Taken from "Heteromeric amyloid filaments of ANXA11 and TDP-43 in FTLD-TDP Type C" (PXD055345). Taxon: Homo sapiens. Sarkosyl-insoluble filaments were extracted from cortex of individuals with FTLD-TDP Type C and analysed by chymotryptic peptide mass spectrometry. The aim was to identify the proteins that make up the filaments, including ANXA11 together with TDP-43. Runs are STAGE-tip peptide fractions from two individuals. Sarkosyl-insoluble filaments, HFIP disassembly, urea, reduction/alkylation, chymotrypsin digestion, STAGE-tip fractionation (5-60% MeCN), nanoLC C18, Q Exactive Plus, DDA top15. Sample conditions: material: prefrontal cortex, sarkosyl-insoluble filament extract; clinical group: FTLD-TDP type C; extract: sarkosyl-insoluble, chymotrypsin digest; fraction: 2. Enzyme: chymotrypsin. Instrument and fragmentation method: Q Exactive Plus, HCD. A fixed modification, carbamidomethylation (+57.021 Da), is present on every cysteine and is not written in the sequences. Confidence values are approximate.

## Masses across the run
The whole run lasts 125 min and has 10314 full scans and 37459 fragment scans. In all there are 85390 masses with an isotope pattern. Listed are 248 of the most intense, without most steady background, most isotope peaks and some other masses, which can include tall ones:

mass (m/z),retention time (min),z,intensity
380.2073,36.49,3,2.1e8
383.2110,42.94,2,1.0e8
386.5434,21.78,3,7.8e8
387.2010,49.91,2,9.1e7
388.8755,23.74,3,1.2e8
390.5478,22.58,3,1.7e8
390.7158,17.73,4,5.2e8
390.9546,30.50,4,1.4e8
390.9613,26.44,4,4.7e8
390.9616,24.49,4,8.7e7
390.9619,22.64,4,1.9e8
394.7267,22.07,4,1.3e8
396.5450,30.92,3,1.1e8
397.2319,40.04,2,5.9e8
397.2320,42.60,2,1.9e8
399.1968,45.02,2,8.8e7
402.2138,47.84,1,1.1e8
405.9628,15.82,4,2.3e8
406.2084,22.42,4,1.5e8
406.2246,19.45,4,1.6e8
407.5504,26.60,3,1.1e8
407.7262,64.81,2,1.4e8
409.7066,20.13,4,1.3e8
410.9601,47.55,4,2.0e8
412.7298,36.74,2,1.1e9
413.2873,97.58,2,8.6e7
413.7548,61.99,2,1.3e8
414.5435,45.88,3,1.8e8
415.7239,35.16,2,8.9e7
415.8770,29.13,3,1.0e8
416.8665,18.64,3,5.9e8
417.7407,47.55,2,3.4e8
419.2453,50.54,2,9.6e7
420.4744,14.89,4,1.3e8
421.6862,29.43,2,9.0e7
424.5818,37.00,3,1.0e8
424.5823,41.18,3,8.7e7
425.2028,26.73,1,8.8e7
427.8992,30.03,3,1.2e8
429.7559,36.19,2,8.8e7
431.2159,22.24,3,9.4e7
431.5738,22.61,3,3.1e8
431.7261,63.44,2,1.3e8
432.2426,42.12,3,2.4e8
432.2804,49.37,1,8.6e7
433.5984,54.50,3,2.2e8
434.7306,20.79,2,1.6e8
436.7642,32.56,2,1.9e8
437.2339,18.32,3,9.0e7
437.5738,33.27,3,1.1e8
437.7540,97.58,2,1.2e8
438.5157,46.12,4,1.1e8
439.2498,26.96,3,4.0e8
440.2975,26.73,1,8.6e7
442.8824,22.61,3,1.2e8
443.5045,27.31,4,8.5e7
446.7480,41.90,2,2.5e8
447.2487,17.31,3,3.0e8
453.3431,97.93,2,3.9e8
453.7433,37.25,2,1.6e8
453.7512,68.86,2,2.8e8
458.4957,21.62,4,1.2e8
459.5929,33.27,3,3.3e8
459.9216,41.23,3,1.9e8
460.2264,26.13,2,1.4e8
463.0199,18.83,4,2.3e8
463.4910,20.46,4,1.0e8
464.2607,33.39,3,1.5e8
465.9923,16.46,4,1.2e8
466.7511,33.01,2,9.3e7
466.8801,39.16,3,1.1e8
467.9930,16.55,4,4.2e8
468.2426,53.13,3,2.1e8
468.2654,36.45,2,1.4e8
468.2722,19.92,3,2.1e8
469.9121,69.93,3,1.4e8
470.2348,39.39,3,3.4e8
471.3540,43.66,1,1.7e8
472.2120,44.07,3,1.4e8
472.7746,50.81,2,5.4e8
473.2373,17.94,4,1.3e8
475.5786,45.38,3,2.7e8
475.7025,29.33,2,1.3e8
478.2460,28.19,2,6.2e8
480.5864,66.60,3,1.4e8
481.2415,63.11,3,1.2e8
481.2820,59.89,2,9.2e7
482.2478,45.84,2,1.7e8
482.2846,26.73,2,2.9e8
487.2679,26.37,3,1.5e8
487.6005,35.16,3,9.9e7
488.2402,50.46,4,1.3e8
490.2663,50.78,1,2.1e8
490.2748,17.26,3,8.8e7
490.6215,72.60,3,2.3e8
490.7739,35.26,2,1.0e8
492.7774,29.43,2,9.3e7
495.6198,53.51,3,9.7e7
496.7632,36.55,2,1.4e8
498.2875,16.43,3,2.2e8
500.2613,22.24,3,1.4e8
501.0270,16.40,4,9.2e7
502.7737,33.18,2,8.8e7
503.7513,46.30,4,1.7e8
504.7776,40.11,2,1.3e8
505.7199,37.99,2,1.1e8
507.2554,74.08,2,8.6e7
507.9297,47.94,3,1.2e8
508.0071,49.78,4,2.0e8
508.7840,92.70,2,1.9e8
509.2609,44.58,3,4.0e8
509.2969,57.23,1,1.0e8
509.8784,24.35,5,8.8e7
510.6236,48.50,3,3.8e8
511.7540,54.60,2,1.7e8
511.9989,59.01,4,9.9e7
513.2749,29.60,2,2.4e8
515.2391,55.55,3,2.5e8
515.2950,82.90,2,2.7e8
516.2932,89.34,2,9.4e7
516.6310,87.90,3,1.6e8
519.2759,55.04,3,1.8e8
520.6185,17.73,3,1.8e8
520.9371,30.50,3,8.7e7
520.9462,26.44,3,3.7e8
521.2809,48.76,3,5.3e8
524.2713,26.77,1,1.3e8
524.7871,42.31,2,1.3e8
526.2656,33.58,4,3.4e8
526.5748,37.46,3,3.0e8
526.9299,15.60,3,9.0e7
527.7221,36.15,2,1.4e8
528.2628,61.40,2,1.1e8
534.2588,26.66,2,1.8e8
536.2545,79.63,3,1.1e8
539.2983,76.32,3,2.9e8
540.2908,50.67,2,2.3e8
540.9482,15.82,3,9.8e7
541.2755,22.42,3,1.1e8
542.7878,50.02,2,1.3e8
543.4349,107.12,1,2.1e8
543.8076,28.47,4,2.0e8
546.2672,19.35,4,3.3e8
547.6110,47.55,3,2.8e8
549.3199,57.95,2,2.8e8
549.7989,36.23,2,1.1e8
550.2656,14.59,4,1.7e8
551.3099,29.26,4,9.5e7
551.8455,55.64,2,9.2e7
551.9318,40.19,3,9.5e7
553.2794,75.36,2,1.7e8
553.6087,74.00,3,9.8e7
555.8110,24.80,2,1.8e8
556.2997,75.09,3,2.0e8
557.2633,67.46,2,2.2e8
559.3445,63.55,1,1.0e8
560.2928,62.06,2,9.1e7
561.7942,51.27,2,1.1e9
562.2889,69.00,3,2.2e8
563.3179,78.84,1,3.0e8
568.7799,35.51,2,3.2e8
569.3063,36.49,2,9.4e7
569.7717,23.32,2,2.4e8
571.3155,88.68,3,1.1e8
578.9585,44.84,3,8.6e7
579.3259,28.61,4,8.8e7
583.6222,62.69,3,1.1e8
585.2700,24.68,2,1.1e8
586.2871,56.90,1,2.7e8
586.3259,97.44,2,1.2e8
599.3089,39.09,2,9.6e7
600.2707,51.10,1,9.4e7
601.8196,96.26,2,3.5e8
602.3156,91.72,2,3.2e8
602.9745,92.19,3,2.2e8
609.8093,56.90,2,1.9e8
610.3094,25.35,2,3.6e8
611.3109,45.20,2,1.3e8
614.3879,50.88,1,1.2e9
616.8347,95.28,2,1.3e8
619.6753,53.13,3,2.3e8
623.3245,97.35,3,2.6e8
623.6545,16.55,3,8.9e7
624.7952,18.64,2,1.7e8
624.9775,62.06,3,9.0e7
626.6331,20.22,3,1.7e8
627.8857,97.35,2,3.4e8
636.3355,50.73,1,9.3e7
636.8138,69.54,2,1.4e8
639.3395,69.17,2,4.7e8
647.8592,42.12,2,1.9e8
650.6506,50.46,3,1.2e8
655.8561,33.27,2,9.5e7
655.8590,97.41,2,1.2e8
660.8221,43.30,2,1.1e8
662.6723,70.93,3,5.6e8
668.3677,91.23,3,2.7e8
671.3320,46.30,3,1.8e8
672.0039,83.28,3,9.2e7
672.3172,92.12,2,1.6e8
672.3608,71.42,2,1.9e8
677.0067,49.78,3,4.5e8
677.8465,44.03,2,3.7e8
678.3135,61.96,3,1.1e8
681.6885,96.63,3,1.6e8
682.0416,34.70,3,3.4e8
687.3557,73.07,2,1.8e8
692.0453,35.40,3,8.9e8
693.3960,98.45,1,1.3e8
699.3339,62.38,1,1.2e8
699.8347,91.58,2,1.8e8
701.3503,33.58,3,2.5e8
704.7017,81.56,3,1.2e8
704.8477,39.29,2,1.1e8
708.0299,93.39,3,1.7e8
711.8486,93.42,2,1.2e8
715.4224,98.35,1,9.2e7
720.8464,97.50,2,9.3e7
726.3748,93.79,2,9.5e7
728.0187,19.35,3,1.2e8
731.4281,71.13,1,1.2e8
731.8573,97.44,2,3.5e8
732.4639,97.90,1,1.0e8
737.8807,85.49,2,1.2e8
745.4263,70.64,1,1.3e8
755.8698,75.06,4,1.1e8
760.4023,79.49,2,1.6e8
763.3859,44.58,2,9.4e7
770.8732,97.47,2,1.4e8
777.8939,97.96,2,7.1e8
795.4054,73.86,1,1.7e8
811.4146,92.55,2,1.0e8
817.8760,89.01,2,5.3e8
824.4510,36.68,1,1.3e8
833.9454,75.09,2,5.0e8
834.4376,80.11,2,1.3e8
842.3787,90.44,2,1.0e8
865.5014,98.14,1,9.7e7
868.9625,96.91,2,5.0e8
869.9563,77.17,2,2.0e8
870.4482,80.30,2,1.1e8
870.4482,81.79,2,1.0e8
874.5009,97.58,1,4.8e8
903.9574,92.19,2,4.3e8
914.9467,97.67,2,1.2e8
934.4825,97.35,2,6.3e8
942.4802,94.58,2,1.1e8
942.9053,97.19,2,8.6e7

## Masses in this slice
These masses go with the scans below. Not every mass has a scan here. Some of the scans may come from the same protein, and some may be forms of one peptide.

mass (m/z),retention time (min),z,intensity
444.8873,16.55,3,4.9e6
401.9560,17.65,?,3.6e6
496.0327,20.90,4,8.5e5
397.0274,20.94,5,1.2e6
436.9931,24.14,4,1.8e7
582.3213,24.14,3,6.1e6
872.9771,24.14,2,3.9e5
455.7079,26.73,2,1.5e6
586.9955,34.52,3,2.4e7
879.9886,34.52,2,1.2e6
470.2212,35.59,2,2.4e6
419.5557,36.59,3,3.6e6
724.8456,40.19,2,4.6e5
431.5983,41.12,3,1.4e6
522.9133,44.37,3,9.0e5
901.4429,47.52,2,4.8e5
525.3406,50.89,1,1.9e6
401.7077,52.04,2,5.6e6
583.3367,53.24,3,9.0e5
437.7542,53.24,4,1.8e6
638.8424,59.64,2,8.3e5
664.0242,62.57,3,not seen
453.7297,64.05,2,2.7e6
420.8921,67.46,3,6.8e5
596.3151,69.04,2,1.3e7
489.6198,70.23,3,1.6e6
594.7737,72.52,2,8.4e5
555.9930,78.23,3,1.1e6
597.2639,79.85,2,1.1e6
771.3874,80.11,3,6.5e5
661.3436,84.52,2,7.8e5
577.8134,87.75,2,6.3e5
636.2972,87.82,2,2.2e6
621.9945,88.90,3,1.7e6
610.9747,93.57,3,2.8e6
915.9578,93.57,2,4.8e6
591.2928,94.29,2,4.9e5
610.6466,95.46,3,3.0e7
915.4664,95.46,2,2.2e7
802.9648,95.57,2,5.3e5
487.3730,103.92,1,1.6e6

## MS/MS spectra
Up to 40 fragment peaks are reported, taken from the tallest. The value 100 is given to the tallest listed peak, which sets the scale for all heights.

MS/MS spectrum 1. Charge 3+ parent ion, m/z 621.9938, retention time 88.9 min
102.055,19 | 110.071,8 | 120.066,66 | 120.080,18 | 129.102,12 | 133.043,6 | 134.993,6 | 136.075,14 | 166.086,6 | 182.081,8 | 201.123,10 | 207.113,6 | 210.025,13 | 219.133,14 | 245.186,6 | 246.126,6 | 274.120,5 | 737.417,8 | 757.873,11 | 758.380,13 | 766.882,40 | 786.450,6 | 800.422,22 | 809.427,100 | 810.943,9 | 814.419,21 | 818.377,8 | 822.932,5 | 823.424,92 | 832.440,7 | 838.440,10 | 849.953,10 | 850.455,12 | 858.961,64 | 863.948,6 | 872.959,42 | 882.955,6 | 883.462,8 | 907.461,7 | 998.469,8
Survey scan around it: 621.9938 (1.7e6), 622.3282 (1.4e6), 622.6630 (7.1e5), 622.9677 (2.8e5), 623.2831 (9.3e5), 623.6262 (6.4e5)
What it could be:
  ENFVGRDFLPRGSGIVT (fairly confident)
Matched peaks:
m/z 102.055: a1
m/z 120.066: y1
m/z 120.080: Imm-F
m/z 201.123: y2-H2O
m/z 219.133: y2
m/z 737.417: y14(2+)
m/z 757.873: b14-H2O(2+)
m/z 758.380: b14-H2O(2+) isotope
m/z 766.882: b14(2+)
m/z 786.450: y8
m/z 810.943: y15(2+)
m/z 814.419: b15-H2O(2+)
m/z 818.377: b7
m/z 823.424: b15(2+)
m/z 858.961: y16-H2O(2+)
m/z 863.948: b16-H2O(2+)
m/z 872.959: b16(2+)

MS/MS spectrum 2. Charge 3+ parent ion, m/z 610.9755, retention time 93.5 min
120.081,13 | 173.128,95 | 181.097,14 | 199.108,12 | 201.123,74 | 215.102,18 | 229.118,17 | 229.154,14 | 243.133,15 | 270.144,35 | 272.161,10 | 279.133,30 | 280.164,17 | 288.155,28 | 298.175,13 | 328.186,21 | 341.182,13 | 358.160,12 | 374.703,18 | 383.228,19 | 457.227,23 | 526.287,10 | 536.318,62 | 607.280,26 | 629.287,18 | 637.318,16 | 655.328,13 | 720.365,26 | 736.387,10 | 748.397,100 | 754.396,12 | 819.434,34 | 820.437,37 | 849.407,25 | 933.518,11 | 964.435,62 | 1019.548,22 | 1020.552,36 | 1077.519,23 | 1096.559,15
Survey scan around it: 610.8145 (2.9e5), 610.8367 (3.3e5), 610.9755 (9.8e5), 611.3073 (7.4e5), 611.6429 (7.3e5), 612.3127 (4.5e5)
What it could be:
  VDLEPTVIDEIRN[Deamidated]GPY (fairly confident)
Matched peaks:
m/z 215.102: b2
m/z 279.133: y2
m/z 280.164: int. PTV-H2O
m/z 298.175: int. PTV
m/z 328.186: b3
m/z 358.160: int. DLE
m/z 457.227: b4
m/z 526.287: int. PTVID
m/z 607.280: y5
m/z 637.318: b6-H2O
m/z 655.328: b6
m/z 720.365: y6
m/z 736.387: b7-H2O
m/z 754.396: b7
m/z 849.407: y7
m/z 964.435: y8
m/z 1077.519: y9

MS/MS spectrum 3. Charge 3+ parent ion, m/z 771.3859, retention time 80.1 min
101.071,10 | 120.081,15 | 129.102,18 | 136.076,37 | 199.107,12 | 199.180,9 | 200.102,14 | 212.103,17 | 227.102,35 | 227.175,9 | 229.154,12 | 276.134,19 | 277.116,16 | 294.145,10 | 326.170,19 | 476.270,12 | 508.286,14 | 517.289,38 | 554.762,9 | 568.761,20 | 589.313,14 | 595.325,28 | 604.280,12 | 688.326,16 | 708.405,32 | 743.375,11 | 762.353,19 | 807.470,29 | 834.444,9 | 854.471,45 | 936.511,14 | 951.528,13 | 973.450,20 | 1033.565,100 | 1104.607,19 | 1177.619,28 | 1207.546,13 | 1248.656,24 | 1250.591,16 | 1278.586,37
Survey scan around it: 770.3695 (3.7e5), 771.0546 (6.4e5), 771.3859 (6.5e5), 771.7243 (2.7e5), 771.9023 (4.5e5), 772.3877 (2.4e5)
What it could be:
  LRTSCGSPNYAAPEVISGRLY via the M+1 peak (confident)
Matched peaks:
m/z 136.076: Imm-Y
m/z 199.107: int. PE-CO
m/z 212.103: int. PN
m/z 227.102: int. PE
m/z 326.170: int. PEV
m/z 508.286: y4
m/z 517.289: y9(2+)
m/z 568.761: b10(2+)
m/z 595.325: y5
m/z 604.280: b11(2+)
m/z 688.326: b13(2+)
m/z 708.405: y6
m/z 762.353: b7
m/z 807.470: y7
m/z 936.511: y8
m/z 973.450: b9
m/z 1033.565: y9
m/z 1104.607: y10
m/z 1207.546: b11
m/z 1250.591: a12
m/z 1278.586: b12

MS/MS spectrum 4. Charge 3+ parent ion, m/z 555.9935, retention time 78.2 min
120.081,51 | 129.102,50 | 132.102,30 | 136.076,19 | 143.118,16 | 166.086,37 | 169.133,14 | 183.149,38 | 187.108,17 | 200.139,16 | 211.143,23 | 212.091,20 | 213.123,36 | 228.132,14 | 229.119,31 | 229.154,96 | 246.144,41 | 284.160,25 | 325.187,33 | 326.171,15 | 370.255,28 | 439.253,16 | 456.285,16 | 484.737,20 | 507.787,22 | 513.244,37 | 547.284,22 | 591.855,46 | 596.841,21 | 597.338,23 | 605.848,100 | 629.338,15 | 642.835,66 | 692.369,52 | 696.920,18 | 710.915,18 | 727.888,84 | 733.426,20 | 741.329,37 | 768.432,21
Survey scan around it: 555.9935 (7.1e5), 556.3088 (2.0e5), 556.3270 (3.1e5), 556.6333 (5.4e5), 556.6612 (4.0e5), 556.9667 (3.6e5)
What it could be:
  RVTGTNKGISPVPINL (fairly confident)
Matched peaks:
m/z 120.081: b2-NH3(2+)
m/z 132.102: y1
m/z 228.132: y2-H2O
m/z 229.119: y2-NH3
m/z 246.144: y2
m/z 284.160: int. SPV
m/z 325.187: int. PIN
m/z 439.253: y4-NH3
m/z 456.285: y4
m/z 507.787: b10(2+)
m/z 596.841: b12-H2O(2+)
m/z 597.338: b12-NH3(2+)
m/z 605.848: b12(2+)
m/z 629.338: b6
m/z 710.915: b14(2+)

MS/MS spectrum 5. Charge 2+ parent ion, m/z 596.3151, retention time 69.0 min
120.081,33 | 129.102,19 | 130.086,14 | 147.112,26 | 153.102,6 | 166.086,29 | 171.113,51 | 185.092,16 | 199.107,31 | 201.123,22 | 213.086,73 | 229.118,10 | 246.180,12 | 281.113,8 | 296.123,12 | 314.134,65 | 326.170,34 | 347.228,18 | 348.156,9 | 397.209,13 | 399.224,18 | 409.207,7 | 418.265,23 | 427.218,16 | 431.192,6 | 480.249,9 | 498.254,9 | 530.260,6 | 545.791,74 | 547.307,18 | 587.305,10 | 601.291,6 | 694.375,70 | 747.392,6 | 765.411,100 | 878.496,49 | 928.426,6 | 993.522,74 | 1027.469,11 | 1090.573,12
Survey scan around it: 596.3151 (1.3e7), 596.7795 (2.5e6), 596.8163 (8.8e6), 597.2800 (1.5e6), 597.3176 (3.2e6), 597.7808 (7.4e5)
What it could be:
  TPDLAFEATVK (confident)
Matched peaks:
m/z 120.081: Imm-F
m/z 129.102: y1-H2O
m/z 130.086: y1-NH3
m/z 147.112: y1
m/z 171.113: a2
m/z 185.092: int. PD-CO
m/z 199.107: b2
m/z 201.123: int. TV
m/z 213.086: int. PD
m/z 229.118: int. DL
m/z 246.180: y2
m/z 296.123: b3-H2O
m/z 314.134: b3
m/z 326.170: int. PDL
m/z 347.228: y3
m/z 348.156: int. AFE
m/z 397.209: int. PDLA
m/z 399.224: a4
m/z 409.207: b4-H2O
m/z 418.265: y4
m/z 427.218: b4
m/z 480.249: b5-H2O
m/z 498.254: b5
m/z 545.791: y10(2+)
m/z 547.307: y5
m/z 587.305: parent-H2O(2+)
m/z 694.375: y6
m/z 765.411: y7
m/z 878.496: y8
m/z 993.522: y9
m/z 1090.573: y10

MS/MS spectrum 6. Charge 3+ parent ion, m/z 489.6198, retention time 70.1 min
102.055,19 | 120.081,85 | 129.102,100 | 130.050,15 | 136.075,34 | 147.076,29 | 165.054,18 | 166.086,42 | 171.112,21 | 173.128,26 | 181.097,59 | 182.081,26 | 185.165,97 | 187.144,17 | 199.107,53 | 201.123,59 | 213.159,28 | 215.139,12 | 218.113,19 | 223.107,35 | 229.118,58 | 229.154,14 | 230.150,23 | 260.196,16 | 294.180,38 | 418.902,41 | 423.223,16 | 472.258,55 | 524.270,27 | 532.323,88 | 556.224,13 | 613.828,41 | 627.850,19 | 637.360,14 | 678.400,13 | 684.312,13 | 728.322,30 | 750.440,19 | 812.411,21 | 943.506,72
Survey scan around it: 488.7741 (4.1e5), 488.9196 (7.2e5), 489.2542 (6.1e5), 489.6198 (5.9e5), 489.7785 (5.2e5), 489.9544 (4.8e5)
What it could be:
  VLPTIPEEEAKKL (fairly confident)
Matched peaks:
m/z 102.055: Imm-E
m/z 185.165: a2
m/z 213.159: b2
m/z 260.196: y2
m/z 418.902: y11(3+)
m/z 472.258: y8(2+)
m/z 556.224: int. PEEEA
m/z 627.850: y11(2+)
m/z 750.440: b7
m/z 943.506: y8

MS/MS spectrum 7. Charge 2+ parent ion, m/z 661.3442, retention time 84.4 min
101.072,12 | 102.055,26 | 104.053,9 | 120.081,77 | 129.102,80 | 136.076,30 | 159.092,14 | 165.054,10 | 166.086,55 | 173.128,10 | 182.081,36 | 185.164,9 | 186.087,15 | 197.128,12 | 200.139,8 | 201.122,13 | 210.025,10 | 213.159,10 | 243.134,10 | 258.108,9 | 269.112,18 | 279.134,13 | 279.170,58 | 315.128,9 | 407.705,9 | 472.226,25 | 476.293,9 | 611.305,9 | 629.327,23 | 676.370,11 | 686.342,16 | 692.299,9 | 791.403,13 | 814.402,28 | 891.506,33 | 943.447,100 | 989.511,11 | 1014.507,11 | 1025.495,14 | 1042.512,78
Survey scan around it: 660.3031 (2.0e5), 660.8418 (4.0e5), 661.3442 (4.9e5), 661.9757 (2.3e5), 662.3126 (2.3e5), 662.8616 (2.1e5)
What it could be:
  KGQDSLGQEVLF via the M+1 peak (confident)
Matched peaks:
m/z 101.072: Imm-Q
m/z 102.055: Imm-E
m/z 120.081: Imm-F
m/z 166.086: y1
m/z 173.128: int. SL-CO
m/z 185.164: int. VL-CO
m/z 186.087: int. GQ
m/z 201.122: int. SL
m/z 213.159: int. VL
m/z 258.108: int. QE
m/z 279.170: y2
m/z 315.128: int. GQE
m/z 407.705: b8(2+)
m/z 472.226: b9(2+)
m/z 629.327: b6
m/z 686.342: b7
m/z 814.402: b8
m/z 943.447: b9
m/z 1025.495: b10-NH3
m/z 1042.512: b10

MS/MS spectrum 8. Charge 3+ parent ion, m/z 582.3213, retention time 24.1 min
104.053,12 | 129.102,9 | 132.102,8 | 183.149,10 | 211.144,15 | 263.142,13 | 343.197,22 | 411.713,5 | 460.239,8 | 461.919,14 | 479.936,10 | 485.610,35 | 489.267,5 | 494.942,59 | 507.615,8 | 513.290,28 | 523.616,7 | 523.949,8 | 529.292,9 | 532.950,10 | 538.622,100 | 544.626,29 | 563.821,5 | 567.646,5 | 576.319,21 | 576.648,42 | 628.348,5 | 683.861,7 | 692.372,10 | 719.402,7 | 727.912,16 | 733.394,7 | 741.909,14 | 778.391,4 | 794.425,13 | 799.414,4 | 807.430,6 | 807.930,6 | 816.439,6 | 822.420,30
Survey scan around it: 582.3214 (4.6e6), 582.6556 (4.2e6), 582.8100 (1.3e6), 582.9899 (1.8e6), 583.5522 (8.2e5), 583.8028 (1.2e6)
What it could be:
  IREREGRTKEQVML (fairly confident)
Matched peaks:
m/z 104.053: Imm-M
m/z 132.102: y1
m/z 263.142: y2
m/z 544.626: y13(3+)
m/z 563.821: b9(2+)
m/z 576.319: parent-H2O(3+)
m/z 576.648: parent-NH3(3+)
m/z 628.348: b10(2+)
m/z 683.861: b11-NH3(2+)
m/z 692.372: b11(2+)
m/z 733.394: b12-NH3(2+)
m/z 741.909: b12(2+)
m/z 807.430: b13(2+)
m/z 807.930: y13-NH3(2+)
m/z 816.439: y13(2+)

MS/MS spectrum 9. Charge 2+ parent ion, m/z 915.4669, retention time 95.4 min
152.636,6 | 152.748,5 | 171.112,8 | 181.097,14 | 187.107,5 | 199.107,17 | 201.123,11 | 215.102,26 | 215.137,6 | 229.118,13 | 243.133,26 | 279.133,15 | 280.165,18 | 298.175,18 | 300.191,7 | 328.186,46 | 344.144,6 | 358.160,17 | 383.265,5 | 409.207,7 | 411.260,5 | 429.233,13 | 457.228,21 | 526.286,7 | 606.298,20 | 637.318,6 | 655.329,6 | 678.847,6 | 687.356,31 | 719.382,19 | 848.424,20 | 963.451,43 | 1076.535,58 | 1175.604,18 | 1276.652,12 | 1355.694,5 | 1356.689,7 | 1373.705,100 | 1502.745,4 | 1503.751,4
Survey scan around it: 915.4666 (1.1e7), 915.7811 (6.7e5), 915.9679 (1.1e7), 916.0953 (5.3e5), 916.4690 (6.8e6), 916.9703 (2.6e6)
Compared with scan 2, the neutral mass is about 0.99 Da lighter. The peaks in common include scan 2's b2, b3, b4, b6 and y2. Shifted by that mass: scan 2's y5 to 606.298, y6 to 719.382, y7 to 848.424, y8 to 963.451, y9 to 1076.535.
What it could be:
  VDLEPTVIDEIRNGPY (confident)
Matched peaks:
m/z 171.112: int. PT-CO
m/z 181.097: int. PT-H2O
m/z 187.107: a2
m/z 199.107: int. PT
m/z 201.123: int. TV
m/z 215.102: b2
m/z 215.137: int. LE-CO
m/z 229.118: int. DL
m/z 243.133: int. LE
m/z 279.133: y2
m/z 280.165: int. PTV-H2O
m/z 298.175: int. PTV
m/z 300.191: a3
m/z 328.186: b3
m/z 358.160: int. DLE
m/z 411.260: int. PTVI
m/z 429.233: a4
m/z 457.228: b4
m/z 526.286: int. PTVID
m/z 606.298: y5
m/z 637.318: b6-H2O
m/z 655.329: b6
m/z 678.847: y12-NH3(2+)
m/z 687.356: y12(2+)
m/z 719.382: y6
m/z 848.424: y7
m/z 963.451: y8
m/z 1076.535: y9
m/z 1175.604: y10
m/z 1276.652: y11
m/z 1355.694: y12-H2O
m/z 1356.689: y12-H2O isotope
m/z 1373.705: y12
m/z 1502.745: y13
m/z 1503.751: y13 isotope

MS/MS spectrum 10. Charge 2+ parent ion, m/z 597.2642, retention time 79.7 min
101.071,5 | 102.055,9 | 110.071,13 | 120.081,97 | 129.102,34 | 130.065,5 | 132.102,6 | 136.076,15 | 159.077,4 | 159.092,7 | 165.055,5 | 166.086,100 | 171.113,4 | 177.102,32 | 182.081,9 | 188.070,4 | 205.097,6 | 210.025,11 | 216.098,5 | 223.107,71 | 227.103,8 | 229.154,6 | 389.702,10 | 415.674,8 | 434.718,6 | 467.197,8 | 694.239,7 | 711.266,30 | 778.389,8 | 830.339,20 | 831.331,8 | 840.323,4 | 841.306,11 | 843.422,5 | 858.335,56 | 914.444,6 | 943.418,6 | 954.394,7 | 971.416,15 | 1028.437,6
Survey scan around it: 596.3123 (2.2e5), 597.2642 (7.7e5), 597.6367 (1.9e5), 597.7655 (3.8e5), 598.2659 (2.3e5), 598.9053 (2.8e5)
What it could be:
  NTNHEDFIGF (confident)
Matched peaks:
m/z 102.055: Imm-E
m/z 110.071: Imm-H
m/z 120.081: Imm-F
m/z 166.086: y1
m/z 171.113: int. IG
m/z 205.097: y2-H2O
m/z 216.098: b2
m/z 223.107: y2
m/z 467.197: b4
m/z 694.239: b6-NH3
m/z 711.266: b6
m/z 830.339: a7
m/z 840.323: b7-H2O
m/z 841.306: b7-NH3
m/z 858.335: b7
m/z 943.418: a8
m/z 954.394: b8-NH3
m/z 971.416: b8
m/z 1028.437: b9

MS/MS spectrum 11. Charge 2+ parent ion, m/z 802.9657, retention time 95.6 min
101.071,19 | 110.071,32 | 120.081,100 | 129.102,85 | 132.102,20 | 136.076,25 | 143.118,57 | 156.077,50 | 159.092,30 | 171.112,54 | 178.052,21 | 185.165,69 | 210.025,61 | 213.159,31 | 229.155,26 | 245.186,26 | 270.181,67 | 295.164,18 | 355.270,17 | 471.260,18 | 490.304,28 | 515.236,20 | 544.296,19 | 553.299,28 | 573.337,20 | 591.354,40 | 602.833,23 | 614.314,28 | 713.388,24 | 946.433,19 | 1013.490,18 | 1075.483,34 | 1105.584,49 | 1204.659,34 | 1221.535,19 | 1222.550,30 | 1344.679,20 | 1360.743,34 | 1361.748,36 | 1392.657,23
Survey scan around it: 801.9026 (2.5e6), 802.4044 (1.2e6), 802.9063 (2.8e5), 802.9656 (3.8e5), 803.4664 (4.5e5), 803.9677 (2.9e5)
What it could be:
  KFTITPSTTQVVGIL (fairly confident)
Matched peaks:
m/z 101.071: Imm-Q
m/z 120.081: Imm-F
m/z 132.102: y1
m/z 245.186: y2
m/z 270.181: int. VGI
m/z 490.304: b4
m/z 544.296: b10-H2O(2+)
m/z 553.299: b10(2+)
m/z 573.337: b5-H2O
m/z 591.354: b5
m/z 602.833: b11(2+)
m/z 614.314: int. PSTTQV
m/z 1105.584: b10
m/z 1204.659: b11
m/z 1360.743: b13
m/z 1361.748: b13 isotope

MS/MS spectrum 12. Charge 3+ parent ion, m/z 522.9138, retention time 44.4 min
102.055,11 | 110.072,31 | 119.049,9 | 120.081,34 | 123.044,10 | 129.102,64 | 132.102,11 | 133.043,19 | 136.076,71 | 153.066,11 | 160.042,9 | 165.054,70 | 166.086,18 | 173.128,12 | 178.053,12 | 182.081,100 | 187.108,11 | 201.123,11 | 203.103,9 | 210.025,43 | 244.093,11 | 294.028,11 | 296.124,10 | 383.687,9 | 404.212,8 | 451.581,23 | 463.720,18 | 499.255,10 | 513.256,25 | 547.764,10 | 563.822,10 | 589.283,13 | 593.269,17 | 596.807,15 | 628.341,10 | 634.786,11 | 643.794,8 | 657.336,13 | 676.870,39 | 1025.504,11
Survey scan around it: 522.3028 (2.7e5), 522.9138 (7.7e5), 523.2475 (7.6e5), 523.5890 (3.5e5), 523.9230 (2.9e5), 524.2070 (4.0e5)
What it could be:
  VKEHYPN[Deamidated]GVCTVY (fairly confident)
Matched peaks:
m/z 102.055: Imm-E
m/z 110.072: Imm-H
m/z 133.043: Imm-C(cam)
m/z 136.076: Imm-Y
m/z 182.081: y1
m/z 463.720: b8(2+)
m/z 513.256: b9(2+)
m/z 593.269: b10(2+)
m/z 634.786: b11-H2O(2+)
m/z 643.794: b11(2+)
m/z 657.336: b5
m/z 1025.504: b9

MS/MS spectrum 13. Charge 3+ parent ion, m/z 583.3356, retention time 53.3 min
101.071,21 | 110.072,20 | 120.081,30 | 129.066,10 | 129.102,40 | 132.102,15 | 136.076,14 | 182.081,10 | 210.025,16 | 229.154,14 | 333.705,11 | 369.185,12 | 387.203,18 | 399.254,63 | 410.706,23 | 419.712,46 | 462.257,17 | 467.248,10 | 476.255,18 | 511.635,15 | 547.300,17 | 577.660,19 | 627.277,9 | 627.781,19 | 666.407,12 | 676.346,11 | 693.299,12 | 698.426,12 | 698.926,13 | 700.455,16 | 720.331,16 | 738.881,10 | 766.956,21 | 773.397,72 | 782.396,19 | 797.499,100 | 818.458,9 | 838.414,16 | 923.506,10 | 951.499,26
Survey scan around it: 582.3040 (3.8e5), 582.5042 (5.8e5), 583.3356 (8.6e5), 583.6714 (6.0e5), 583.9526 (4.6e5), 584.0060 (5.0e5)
What it could be:
  TNHIRDTLPGLRNKL (confident)
Matched peaks:
m/z 110.072: Imm-H
m/z 132.102: y1
m/z 369.185: b6(2+)
m/z 399.254: y7(2+)
m/z 410.706: b7-H2O(2+)
m/z 419.712: b7(2+)
m/z 467.248: b8-H2O(2+)
m/z 476.255: b8(2+)
m/z 511.635: y13(3+)
m/z 577.660: parent-NH3(3+)
m/z 666.407: int. PGLRNK
m/z 698.426: y12(2+)
m/z 698.926: y12(2+) isotope
m/z 766.956: y13(2+)
m/z 797.499: y7
m/z 838.414: b7
m/z 923.506: a8
m/z 951.499: b8

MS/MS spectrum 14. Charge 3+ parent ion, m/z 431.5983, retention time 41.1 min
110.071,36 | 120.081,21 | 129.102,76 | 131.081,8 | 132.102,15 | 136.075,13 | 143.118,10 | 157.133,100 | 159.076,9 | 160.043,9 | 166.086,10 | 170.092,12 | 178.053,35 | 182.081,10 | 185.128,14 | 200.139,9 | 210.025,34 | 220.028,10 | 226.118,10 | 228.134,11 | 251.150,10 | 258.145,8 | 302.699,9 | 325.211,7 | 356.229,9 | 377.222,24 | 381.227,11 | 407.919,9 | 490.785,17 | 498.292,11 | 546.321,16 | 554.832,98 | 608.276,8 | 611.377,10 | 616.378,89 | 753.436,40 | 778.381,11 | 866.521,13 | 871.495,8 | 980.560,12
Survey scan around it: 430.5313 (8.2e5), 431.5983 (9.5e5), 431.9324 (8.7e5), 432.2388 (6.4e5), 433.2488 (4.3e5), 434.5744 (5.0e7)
What it could be:
  AIKNIHGIRTGL (confident)
Matched peaks:
m/z 110.071: Imm-H
m/z 131.081: int. TG-CO
m/z 132.102: y1
m/z 157.133: a2
m/z 159.076: int. TG
m/z 185.128: b2
m/z 200.139: int. NI-CO
m/z 228.134: int. NI
m/z 251.150: int. IH
m/z 356.229: int. IKN
m/z 377.222: y7(2+)
m/z 407.919: y11(3+)
m/z 490.785: y9(2+)
m/z 546.321: y10-NH3(2+)
m/z 554.832: y10(2+)
m/z 611.377: y11(2+)
m/z 616.378: y6
m/z 753.436: y7
m/z 866.521: y8
m/z 980.560: y9

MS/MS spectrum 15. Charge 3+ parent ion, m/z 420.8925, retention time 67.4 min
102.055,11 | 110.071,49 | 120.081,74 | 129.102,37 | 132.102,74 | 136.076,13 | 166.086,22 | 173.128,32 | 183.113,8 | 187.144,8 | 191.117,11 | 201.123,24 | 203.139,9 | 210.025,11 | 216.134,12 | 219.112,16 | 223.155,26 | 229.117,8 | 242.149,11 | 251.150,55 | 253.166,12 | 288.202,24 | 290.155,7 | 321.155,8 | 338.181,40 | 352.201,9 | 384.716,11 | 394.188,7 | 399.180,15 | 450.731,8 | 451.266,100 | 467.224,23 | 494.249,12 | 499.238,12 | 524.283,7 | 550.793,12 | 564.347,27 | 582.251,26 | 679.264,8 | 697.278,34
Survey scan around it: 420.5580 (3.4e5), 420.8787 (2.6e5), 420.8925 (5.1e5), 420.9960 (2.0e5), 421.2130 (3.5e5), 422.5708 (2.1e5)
What it could be:
  TVHGKEDFTLL via the M+1 peak (doubtful)
Matched peaks:
m/z 102.055: Imm-E
m/z 110.071: Imm-H
m/z 120.081: Imm-F
m/z 132.102: y1
m/z 173.128: a2
m/z 183.113: b2-H2O
m/z 201.123: b2
m/z 338.181: b3
m/z 499.238: b9-H2O(2+)

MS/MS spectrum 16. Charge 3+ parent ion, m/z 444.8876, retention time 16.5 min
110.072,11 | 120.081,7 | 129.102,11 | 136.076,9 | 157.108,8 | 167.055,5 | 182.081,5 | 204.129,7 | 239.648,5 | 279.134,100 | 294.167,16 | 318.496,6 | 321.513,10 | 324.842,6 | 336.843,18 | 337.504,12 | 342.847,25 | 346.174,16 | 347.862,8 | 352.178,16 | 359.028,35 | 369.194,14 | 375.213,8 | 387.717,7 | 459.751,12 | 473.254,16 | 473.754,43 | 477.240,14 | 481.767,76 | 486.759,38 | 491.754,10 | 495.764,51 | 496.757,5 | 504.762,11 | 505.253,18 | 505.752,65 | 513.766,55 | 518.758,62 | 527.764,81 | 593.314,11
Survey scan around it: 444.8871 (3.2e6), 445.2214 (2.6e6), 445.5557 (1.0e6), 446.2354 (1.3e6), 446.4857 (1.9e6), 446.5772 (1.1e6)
What it could be:
  RHLADRM[Oxidation]GTPY (confident)
Matched peaks:
m/z 110.072: Imm-H
m/z 136.076: Imm-Y
m/z 182.081: y1
m/z 204.129: b3(2+)
m/z 239.648: b4(2+)
m/z 279.134: y2
m/z 294.167: b2
m/z 375.213: b6(2+)
m/z 477.240: b8(2+)
m/z 518.758: b9-H2O(2+)
m/z 527.764: b9(2+)
m/z 593.314: b5

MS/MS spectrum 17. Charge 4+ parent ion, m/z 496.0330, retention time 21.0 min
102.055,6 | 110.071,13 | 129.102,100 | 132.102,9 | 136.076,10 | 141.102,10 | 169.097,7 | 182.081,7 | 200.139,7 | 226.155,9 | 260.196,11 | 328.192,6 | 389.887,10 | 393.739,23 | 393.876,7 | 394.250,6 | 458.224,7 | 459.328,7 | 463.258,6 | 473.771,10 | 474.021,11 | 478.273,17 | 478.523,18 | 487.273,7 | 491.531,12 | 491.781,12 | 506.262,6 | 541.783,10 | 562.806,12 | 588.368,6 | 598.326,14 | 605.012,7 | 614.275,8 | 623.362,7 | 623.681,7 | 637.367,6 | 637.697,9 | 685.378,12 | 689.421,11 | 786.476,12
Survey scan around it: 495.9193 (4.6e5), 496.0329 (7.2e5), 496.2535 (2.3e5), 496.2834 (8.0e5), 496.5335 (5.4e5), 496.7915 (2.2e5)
What it could be:
  APKKQGDGGKDLPTEAKKL (confident)
Matched peaks:
m/z 102.055: Imm-E
m/z 132.102: y1
m/z 141.102: a2
m/z 169.097: b2
m/z 260.196: y2
m/z 393.739: y7(2+)
m/z 459.328: y4
m/z 478.273: y18(4+)
m/z 478.523: y18(4+) isotope
m/z 491.531: parent-H2O(4+)
m/z 491.781: parent-NH3(4+)
m/z 541.783: b11(2+)
m/z 588.368: y5
m/z 598.326: b12(2+)
m/z 605.012: y17(3+)
m/z 637.367: y18(3+)
m/z 637.697: y18(3+) isotope
m/z 689.421: y6
m/z 786.476: y7

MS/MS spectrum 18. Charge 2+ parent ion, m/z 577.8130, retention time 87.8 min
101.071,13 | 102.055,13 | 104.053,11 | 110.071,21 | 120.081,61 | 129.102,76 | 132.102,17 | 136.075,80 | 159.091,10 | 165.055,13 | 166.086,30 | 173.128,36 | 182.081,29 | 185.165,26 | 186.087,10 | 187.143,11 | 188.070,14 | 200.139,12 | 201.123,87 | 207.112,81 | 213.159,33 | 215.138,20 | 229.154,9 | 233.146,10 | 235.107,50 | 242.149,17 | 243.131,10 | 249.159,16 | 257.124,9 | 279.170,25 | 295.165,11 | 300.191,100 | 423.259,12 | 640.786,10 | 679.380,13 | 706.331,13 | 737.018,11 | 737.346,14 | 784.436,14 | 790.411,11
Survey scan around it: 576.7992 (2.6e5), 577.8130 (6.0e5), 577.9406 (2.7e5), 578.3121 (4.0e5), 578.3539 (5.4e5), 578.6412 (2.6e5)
What it could be:
  SFLQNAAKLY (confident)
Matched peaks:
m/z 101.071: Imm-Q
m/z 120.081: Imm-F
m/z 136.075: Imm-Y
m/z 182.081: y1
m/z 207.112: a2
m/z 235.107: b2
m/z 257.124: int. NAA
m/z 295.165: y2
m/z 423.259: y3
m/z 679.380: y6
m/z 790.411: y7-NH3

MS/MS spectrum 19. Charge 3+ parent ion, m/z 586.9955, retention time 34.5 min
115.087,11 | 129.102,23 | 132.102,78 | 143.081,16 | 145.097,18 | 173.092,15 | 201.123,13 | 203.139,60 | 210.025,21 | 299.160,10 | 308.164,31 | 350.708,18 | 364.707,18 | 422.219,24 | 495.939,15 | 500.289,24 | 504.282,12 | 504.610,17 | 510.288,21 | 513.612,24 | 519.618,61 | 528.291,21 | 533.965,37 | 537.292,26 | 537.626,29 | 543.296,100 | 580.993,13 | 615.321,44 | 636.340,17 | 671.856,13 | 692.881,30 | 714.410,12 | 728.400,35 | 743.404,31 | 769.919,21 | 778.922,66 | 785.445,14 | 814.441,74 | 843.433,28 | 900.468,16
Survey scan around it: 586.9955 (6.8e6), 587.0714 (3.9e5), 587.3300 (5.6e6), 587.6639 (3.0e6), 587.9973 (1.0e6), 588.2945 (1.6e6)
What it could be:
  RSQKDIDGKKDITAAL (confident)
Matched peaks:
m/z 115.087: int. AA-CO
m/z 132.102: y1
m/z 143.081: int. AA
m/z 145.097: int. TA-CO
m/z 173.092: int. TA
m/z 203.139: y2
m/z 299.160: b5-H2O(2+)
m/z 308.164: b5(2+)
m/z 364.707: b6(2+)
m/z 422.219: b7(2+)
m/z 500.289: b4
m/z 580.993: parent-H2O(3+)
m/z 615.321: b5
m/z 636.340: b11(2+)
m/z 692.881: b12(2+)
m/z 714.410: y7-NH3
m/z 728.400: b6
m/z 743.404: b13(2+)
m/z 769.919: b14-H2O(2+)
m/z 778.922: b14(2+)
m/z 814.441: b15(2+)
m/z 843.433: b7

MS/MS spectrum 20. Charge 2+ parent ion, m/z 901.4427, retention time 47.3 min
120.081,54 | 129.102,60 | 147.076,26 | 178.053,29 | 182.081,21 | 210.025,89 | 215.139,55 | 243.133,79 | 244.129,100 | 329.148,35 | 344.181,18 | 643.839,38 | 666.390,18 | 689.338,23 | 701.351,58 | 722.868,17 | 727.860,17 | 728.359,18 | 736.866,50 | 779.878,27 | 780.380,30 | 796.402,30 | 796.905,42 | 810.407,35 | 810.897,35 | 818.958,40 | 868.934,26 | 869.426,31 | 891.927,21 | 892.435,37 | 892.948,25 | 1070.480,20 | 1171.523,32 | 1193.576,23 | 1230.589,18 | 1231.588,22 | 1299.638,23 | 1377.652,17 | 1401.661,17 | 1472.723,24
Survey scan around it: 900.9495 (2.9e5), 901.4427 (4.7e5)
What it could be: none found

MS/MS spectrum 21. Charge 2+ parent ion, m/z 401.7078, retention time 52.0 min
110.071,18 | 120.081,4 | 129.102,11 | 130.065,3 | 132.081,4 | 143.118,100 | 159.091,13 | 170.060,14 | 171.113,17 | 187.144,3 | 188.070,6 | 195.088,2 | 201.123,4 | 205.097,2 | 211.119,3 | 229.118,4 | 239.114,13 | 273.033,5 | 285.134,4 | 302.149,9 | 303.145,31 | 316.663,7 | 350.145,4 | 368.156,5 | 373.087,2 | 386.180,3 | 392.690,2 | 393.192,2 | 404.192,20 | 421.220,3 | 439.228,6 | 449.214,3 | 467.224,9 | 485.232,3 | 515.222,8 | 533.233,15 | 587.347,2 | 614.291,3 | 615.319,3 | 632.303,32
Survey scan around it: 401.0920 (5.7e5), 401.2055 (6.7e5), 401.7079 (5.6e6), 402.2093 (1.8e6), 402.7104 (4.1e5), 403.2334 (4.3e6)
What it could be: unknown

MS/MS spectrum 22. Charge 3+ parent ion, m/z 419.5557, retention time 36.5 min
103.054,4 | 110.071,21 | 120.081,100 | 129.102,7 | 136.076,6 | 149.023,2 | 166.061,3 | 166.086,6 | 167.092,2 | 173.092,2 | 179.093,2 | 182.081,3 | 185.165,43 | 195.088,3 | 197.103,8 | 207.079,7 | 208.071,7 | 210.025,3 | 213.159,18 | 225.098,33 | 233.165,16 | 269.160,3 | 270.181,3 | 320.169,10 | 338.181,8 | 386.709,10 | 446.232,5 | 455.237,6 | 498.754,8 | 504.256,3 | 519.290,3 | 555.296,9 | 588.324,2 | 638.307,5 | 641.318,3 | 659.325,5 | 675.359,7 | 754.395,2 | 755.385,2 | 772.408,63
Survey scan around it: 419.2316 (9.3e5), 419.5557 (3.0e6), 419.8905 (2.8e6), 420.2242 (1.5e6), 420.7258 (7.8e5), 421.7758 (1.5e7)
What it could be:
  FLSHPSYRHL (confident)
Matched peaks:
m/z 110.071: Imm-H
m/z 120.081: Imm-F
m/z 136.076: Imm-Y
m/z 197.103: int. SH-CO
m/z 225.098: int. SH
m/z 233.165: a2
m/z 269.160: y2
m/z 320.169: int. YR
m/z 338.181: y5(2+)
m/z 386.709: y6(2+)
m/z 446.232: y7-H2O(2+)
m/z 455.237: y7(2+)
m/z 498.754: y8(2+)
m/z 504.256: int. PSYR
m/z 555.296: y9(2+)
m/z 588.324: y4
m/z 641.318: int. PSYRH
m/z 675.359: y5
m/z 754.395: y6-H2O
m/z 755.385: y6-NH3
m/z 772.408: y6

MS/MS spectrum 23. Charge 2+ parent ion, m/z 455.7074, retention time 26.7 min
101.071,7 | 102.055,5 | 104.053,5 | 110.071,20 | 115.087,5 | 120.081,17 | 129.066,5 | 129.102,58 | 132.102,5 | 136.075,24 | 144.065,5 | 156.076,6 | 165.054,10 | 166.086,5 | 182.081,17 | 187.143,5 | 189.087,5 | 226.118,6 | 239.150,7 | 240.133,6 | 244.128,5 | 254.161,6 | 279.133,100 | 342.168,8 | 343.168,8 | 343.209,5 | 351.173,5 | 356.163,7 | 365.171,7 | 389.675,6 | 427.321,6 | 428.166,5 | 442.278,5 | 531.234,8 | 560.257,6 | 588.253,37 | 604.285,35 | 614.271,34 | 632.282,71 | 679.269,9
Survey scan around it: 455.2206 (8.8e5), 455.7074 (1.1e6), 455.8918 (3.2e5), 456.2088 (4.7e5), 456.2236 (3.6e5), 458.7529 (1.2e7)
What it could be:
  ADRMGTPY (leaning)
Matched peaks:
m/z 104.053: Imm-M
m/z 136.075: Imm-Y
m/z 182.081: y1
m/z 279.133: y2
m/z 343.168: b3
m/z 356.163: b7-H2O(2+)
m/z 365.171: b7(2+)
m/z 531.234: b5
m/z 604.285: a6
m/z 614.271: b6-H2O
m/z 632.282: b6

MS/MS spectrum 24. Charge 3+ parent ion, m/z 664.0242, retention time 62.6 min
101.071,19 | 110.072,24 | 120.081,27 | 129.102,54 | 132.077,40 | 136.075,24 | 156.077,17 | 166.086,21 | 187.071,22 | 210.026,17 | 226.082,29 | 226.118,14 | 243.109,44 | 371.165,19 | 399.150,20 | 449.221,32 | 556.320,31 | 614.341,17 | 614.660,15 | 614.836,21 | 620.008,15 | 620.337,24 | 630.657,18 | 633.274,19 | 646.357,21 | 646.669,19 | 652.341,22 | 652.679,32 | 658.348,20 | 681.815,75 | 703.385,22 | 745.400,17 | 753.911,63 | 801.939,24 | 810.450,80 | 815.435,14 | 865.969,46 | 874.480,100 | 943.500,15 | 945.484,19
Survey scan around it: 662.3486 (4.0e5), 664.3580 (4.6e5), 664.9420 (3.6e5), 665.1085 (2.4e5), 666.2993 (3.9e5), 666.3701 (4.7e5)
What it could be:
  NQQLTNHIRDTLPGLRN (fairly confident)
Matched peaks:
m/z 101.071: Imm-Q
m/z 110.072: Imm-H
m/z 226.082: b2-NH3
m/z 243.109: b2
m/z 371.165: b3
m/z 556.320: y5
m/z 658.348: parent-NH3(3+)
m/z 703.385: y12(2+)
m/z 745.400: y13-NH3(2+)
m/z 753.911: y13(2+)
m/z 801.939: y14-NH3(2+)
m/z 810.450: y14(2+)
m/z 865.969: y15-NH3(2+)
m/z 874.480: y15(2+)

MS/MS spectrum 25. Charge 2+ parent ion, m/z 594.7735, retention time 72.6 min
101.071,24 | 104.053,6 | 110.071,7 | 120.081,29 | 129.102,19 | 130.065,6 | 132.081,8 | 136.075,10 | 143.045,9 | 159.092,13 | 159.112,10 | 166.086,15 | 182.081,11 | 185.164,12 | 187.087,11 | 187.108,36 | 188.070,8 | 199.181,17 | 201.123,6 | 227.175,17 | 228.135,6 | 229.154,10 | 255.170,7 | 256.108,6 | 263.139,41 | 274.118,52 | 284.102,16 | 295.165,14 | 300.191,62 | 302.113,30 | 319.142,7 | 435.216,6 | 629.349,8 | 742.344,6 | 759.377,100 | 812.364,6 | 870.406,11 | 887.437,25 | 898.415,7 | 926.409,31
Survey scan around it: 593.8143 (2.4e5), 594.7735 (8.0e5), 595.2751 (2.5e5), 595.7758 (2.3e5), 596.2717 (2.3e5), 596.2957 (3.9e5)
What it could be:
  DWQPRENPF (confident)
Matched peaks:
m/z 101.071: Imm-Q
m/z 120.081: Imm-F
m/z 159.092: Imm-W
m/z 166.086: y1
m/z 263.139: y2
m/z 274.118: a2
m/z 284.102: b2-H2O
m/z 302.113: b2
m/z 435.216: y7-H2O(2+)
m/z 742.344: y6-NH3
m/z 759.377: y6
m/z 812.364: b6
m/z 870.406: y7-NH3
m/z 887.437: y7
m/z 898.415: a7
m/z 926.409: b7

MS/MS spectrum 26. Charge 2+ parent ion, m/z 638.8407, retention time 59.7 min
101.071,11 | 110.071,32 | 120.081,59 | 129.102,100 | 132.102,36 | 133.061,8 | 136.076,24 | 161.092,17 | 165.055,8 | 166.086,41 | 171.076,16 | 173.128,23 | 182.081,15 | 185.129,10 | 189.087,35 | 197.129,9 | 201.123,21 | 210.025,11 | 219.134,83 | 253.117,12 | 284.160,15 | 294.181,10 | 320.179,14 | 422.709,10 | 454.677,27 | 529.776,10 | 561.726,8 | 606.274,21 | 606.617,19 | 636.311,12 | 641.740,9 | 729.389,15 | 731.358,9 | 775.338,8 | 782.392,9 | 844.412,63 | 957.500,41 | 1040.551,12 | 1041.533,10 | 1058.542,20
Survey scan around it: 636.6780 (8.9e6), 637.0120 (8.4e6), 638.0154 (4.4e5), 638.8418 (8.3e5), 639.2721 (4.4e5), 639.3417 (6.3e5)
What it could be:
  KSLNANTDITSL (fairly confident)
Matched peaks:
m/z 132.102: y1
m/z 201.123: y2-H2O
m/z 219.134: y2
m/z 320.179: y3
m/z 422.709: b8(2+)
m/z 529.776: b10(2+)
m/z 729.389: b7
m/z 844.412: b8
m/z 957.500: b9
m/z 1041.533: b10-NH3
m/z 1058.542: b10

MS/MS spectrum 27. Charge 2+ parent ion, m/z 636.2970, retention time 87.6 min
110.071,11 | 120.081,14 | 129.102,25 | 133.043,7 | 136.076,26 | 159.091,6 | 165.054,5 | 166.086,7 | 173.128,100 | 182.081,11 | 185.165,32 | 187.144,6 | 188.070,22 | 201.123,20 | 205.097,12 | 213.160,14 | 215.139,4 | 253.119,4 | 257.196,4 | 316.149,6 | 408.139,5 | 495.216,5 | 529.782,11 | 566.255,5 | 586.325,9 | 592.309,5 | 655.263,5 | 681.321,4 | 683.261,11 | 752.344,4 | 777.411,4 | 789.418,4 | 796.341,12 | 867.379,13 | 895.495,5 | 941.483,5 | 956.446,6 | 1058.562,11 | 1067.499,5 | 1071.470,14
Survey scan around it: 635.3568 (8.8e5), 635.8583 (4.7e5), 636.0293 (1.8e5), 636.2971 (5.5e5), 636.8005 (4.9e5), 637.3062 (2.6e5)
What it could be:
  SIDSVEDHLAW (fairly confident)
Matched peaks:
m/z 110.071: Imm-H
m/z 159.091: Imm-W
m/z 173.128: a2
m/z 201.123: b2
m/z 205.097: y1
m/z 316.149: b3
m/z 495.216: int. EDHL
m/z 956.446: y8
m/z 1067.499: b10
m/z 1071.470: y9

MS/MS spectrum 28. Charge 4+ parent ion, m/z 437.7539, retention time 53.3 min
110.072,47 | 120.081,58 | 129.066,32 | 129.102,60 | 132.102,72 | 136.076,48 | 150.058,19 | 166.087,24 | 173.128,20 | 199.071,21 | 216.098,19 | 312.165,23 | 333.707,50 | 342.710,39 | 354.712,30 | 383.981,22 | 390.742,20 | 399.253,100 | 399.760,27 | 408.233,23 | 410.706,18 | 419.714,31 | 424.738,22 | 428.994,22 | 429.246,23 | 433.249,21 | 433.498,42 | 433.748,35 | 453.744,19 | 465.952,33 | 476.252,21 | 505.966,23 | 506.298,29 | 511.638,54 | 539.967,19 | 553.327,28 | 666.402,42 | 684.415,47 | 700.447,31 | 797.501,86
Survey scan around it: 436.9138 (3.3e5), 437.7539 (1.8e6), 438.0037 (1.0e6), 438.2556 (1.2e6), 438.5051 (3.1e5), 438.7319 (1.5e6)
Same neutral mass as scan 13, in a different charge state and at about the same time. Recurring here: scan 13's b7(2+), b8(2+), y1, y7, y7(2+) and y13(3+).
What it could be:
  TNHIRDTLPGLRNKL (fairly confident)
Matched peaks:
m/z 110.072: Imm-H
m/z 132.102: y1
m/z 199.071: b2-NH3
m/z 216.098: b2
m/z 383.981: y13(4+)
m/z 390.742: y7-NH3(2+)
m/z 399.253: y7(2+)
m/z 410.706: b7-H2O(2+)
m/z 419.714: b7(2+)
m/z 433.249: parent-H2O(4+)
m/z 433.498: parent-NH3(4+)
m/z 433.748: parent-NH3(4+) isotope
m/z 465.952: y12(3+)
m/z 476.252: b8(2+)
m/z 511.638: y13(3+)
m/z 666.402: int. PGLRNK
m/z 700.447: y6
m/z 797.501: y7

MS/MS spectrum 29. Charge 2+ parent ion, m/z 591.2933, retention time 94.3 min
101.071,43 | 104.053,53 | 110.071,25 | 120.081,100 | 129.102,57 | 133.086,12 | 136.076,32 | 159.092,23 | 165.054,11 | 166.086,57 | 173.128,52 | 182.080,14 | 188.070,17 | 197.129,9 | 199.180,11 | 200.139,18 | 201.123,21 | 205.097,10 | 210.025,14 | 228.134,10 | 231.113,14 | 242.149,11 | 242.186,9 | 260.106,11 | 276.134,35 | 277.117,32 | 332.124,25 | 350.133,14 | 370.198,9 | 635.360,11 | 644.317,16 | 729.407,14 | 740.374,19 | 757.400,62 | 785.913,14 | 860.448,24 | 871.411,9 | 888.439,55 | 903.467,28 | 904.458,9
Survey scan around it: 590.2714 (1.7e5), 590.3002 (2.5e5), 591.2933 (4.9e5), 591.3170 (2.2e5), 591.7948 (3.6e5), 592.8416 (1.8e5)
What it could be:
  QIRDMLMQF (confident)
Matched peaks:
m/z 101.071: a1
m/z 104.053: Imm-M
m/z 120.081: Imm-F
m/z 166.086: y1
m/z 242.149: b2
m/z 260.106: int. MQ
m/z 276.134: y2-H2O
m/z 277.117: y2-NH3
m/z 370.198: b6-H2O(2+)
m/z 644.317: b5
m/z 729.407: a6
m/z 740.374: b6-NH3
m/z 757.400: b6
m/z 860.448: a7
m/z 871.411: b7-NH3
m/z 888.439: b7

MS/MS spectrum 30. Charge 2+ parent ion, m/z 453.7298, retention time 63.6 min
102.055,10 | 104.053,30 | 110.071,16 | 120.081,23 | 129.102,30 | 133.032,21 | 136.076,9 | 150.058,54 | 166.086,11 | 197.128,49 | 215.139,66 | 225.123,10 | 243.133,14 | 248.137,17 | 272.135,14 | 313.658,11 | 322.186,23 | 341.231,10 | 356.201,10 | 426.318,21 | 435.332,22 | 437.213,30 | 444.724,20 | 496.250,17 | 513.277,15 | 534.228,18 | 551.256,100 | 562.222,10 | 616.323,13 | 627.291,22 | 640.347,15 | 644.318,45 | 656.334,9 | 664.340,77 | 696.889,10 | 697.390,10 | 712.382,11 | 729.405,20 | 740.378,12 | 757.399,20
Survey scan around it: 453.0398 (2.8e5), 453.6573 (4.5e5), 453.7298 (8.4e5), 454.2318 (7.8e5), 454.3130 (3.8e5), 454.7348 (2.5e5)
What it could be:
  QIRDMLM (fairly confident)
Matched peaks:
m/z 104.053: Imm-M
m/z 150.058: y1
m/z 225.123: b2-NH3
m/z 248.137: b4-H2O(2+)
m/z 313.658: b5-H2O(2+)
m/z 444.724: parent-H2O(2+)
m/z 496.250: b4-NH3
m/z 513.277: b4
m/z 616.323: a5
m/z 627.291: b5-NH3
m/z 644.318: b5
m/z 729.405: a6
m/z 740.378: b6-NH3
m/z 757.399: b6

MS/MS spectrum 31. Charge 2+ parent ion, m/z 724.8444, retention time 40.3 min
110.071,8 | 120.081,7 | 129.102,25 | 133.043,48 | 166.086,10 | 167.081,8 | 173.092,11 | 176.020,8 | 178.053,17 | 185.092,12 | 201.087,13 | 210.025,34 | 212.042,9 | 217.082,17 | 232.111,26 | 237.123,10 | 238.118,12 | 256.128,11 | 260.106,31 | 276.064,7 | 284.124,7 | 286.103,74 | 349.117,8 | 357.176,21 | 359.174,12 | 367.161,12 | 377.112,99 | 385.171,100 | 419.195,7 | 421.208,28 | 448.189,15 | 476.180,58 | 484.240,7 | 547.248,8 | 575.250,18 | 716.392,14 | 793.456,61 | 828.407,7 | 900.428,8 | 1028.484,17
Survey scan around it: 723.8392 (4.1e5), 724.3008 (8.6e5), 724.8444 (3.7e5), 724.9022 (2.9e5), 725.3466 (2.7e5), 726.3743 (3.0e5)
What it could be:
  AESCKPVQQPSAF (fairly confident)
Matched peaks:
m/z 120.081: Imm-F
m/z 133.043: Imm-C(cam)
m/z 166.086: y1
m/z 173.092: a2
m/z 201.087: b2
m/z 237.123: y2
m/z 421.208: y4
m/z 900.428: b8
m/z 1028.484: b9

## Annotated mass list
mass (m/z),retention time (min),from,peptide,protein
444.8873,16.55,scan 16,RHLADRM[Oxidation]GTPY,DNM1
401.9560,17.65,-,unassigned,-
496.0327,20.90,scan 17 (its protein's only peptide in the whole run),APKKQGDGGKDLPTEAKKL,VPS33A (rests on one peptide)
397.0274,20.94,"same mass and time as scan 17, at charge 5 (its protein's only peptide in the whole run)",APKKQGDGGKDLPTEAKKL,VPS33A (rests on one peptide)
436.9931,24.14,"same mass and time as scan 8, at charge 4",IREREGRTKEQVML,DNM1
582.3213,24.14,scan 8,IREREGRTKEQVML,DNM1
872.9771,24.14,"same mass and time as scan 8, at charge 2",IREREGRTKEQVML,DNM1
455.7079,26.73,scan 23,ADRMGTPY (uncertain),"DNM1, if the peptide is right"
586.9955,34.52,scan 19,RSQKDIDGKKDITAAL,DNM1
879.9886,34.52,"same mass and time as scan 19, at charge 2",RSQKDIDGKKDITAAL,DNM1
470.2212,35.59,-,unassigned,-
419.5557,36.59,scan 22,FLSHPSYRHL,DNM1
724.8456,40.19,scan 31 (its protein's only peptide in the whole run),AESCKPVQQPSAF,GSK3B (rests on one peptide)
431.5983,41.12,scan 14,AIKNIHGIRTGL,DNM1 (or a close relative)
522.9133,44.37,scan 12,VKEHYPN[Deamidated]GVCTVY,CAPZA2
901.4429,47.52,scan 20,unassigned,-
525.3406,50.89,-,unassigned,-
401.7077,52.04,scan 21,unassigned,-
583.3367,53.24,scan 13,TNHIRDTLPGLRNKL,DNM1
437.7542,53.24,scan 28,TNHIRDTLPGLRNKL,DNM1
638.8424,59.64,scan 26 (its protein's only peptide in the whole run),KSLNANTDITSL,KIFAP3 (rests on one peptide)
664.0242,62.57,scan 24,NQQLTNHIRDTLPGLRN,DNM1
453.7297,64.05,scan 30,QIRDMLM,DNM1
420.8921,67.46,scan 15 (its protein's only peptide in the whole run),TVHGKEDFTLL via the M+1 peak (only a guess),"UBA6, if the peptide is right (rests on one peptide)"
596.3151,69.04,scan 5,TPDLAFEATVK,a variant or close relative of DNM1
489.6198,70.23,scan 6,VLPTIPEEEAKKL,PRDX6
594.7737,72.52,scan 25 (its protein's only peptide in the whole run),DWQPRENPF,TP53BP1 (rests on one peptide)
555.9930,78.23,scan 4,RVTGTNKGISPVPINL,DNM1 (or a close relative)
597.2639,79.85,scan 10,NTNHEDFIGF,DNM1 (or a close relative)
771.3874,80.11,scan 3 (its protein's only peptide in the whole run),LRTSCGSPNYAAPEVISGRLY via the M+1 peak,PRKAA2 (or a close relative) (rests on one peptide)
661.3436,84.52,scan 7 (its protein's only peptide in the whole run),KGQDSLGQEVLF via the M+1 peak,EVI5L (rests on one peptide)
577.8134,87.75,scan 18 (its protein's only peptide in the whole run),SFLQNAAKLY,UBA6 (rests on one peptide)
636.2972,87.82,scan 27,SIDSVEDHLAW,PRDX6
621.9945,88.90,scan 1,ENFVGRDFLPRGSGIVT,DNM1 (or a close relative)
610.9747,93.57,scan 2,VDLEPTVIDEIRN[Deamidated]GPY,TUBA4A
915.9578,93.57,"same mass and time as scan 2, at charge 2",VDLEPTVIDEIRN[Deamidated]GPY,TUBA4A
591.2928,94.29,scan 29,QIRDMLMQF,DNM1
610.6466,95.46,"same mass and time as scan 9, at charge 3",VDLEPTVIDEIRNGPY,TUBA4A
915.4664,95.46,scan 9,VDLEPTVIDEIRNGPY,TUBA4A
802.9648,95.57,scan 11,KFTITPSTTQVVGIL,CAPZA2
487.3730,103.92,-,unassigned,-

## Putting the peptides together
- Scans 1, 4, 5, 8, 10, 13, 14, 16, 19, 22, 24, 28, 29 and 30: 13 peptides of Dynamin-1 (DNM1, Q05193) or of its close relatives. Scan 23 may belong here too.
- Scans 6 and 27: 2 peptides of Peroxiredoxin-6 (PRDX6, P30041). These scans cover residues 72-82 and 189-201 of its 224 residues.
- Scans 11 and 12: 2 peptides of F-actin-capping protein subunit alpha-2 (CAPZA2, P47755). These scans cover residues 132-144 and 178-192 of its 286 residues.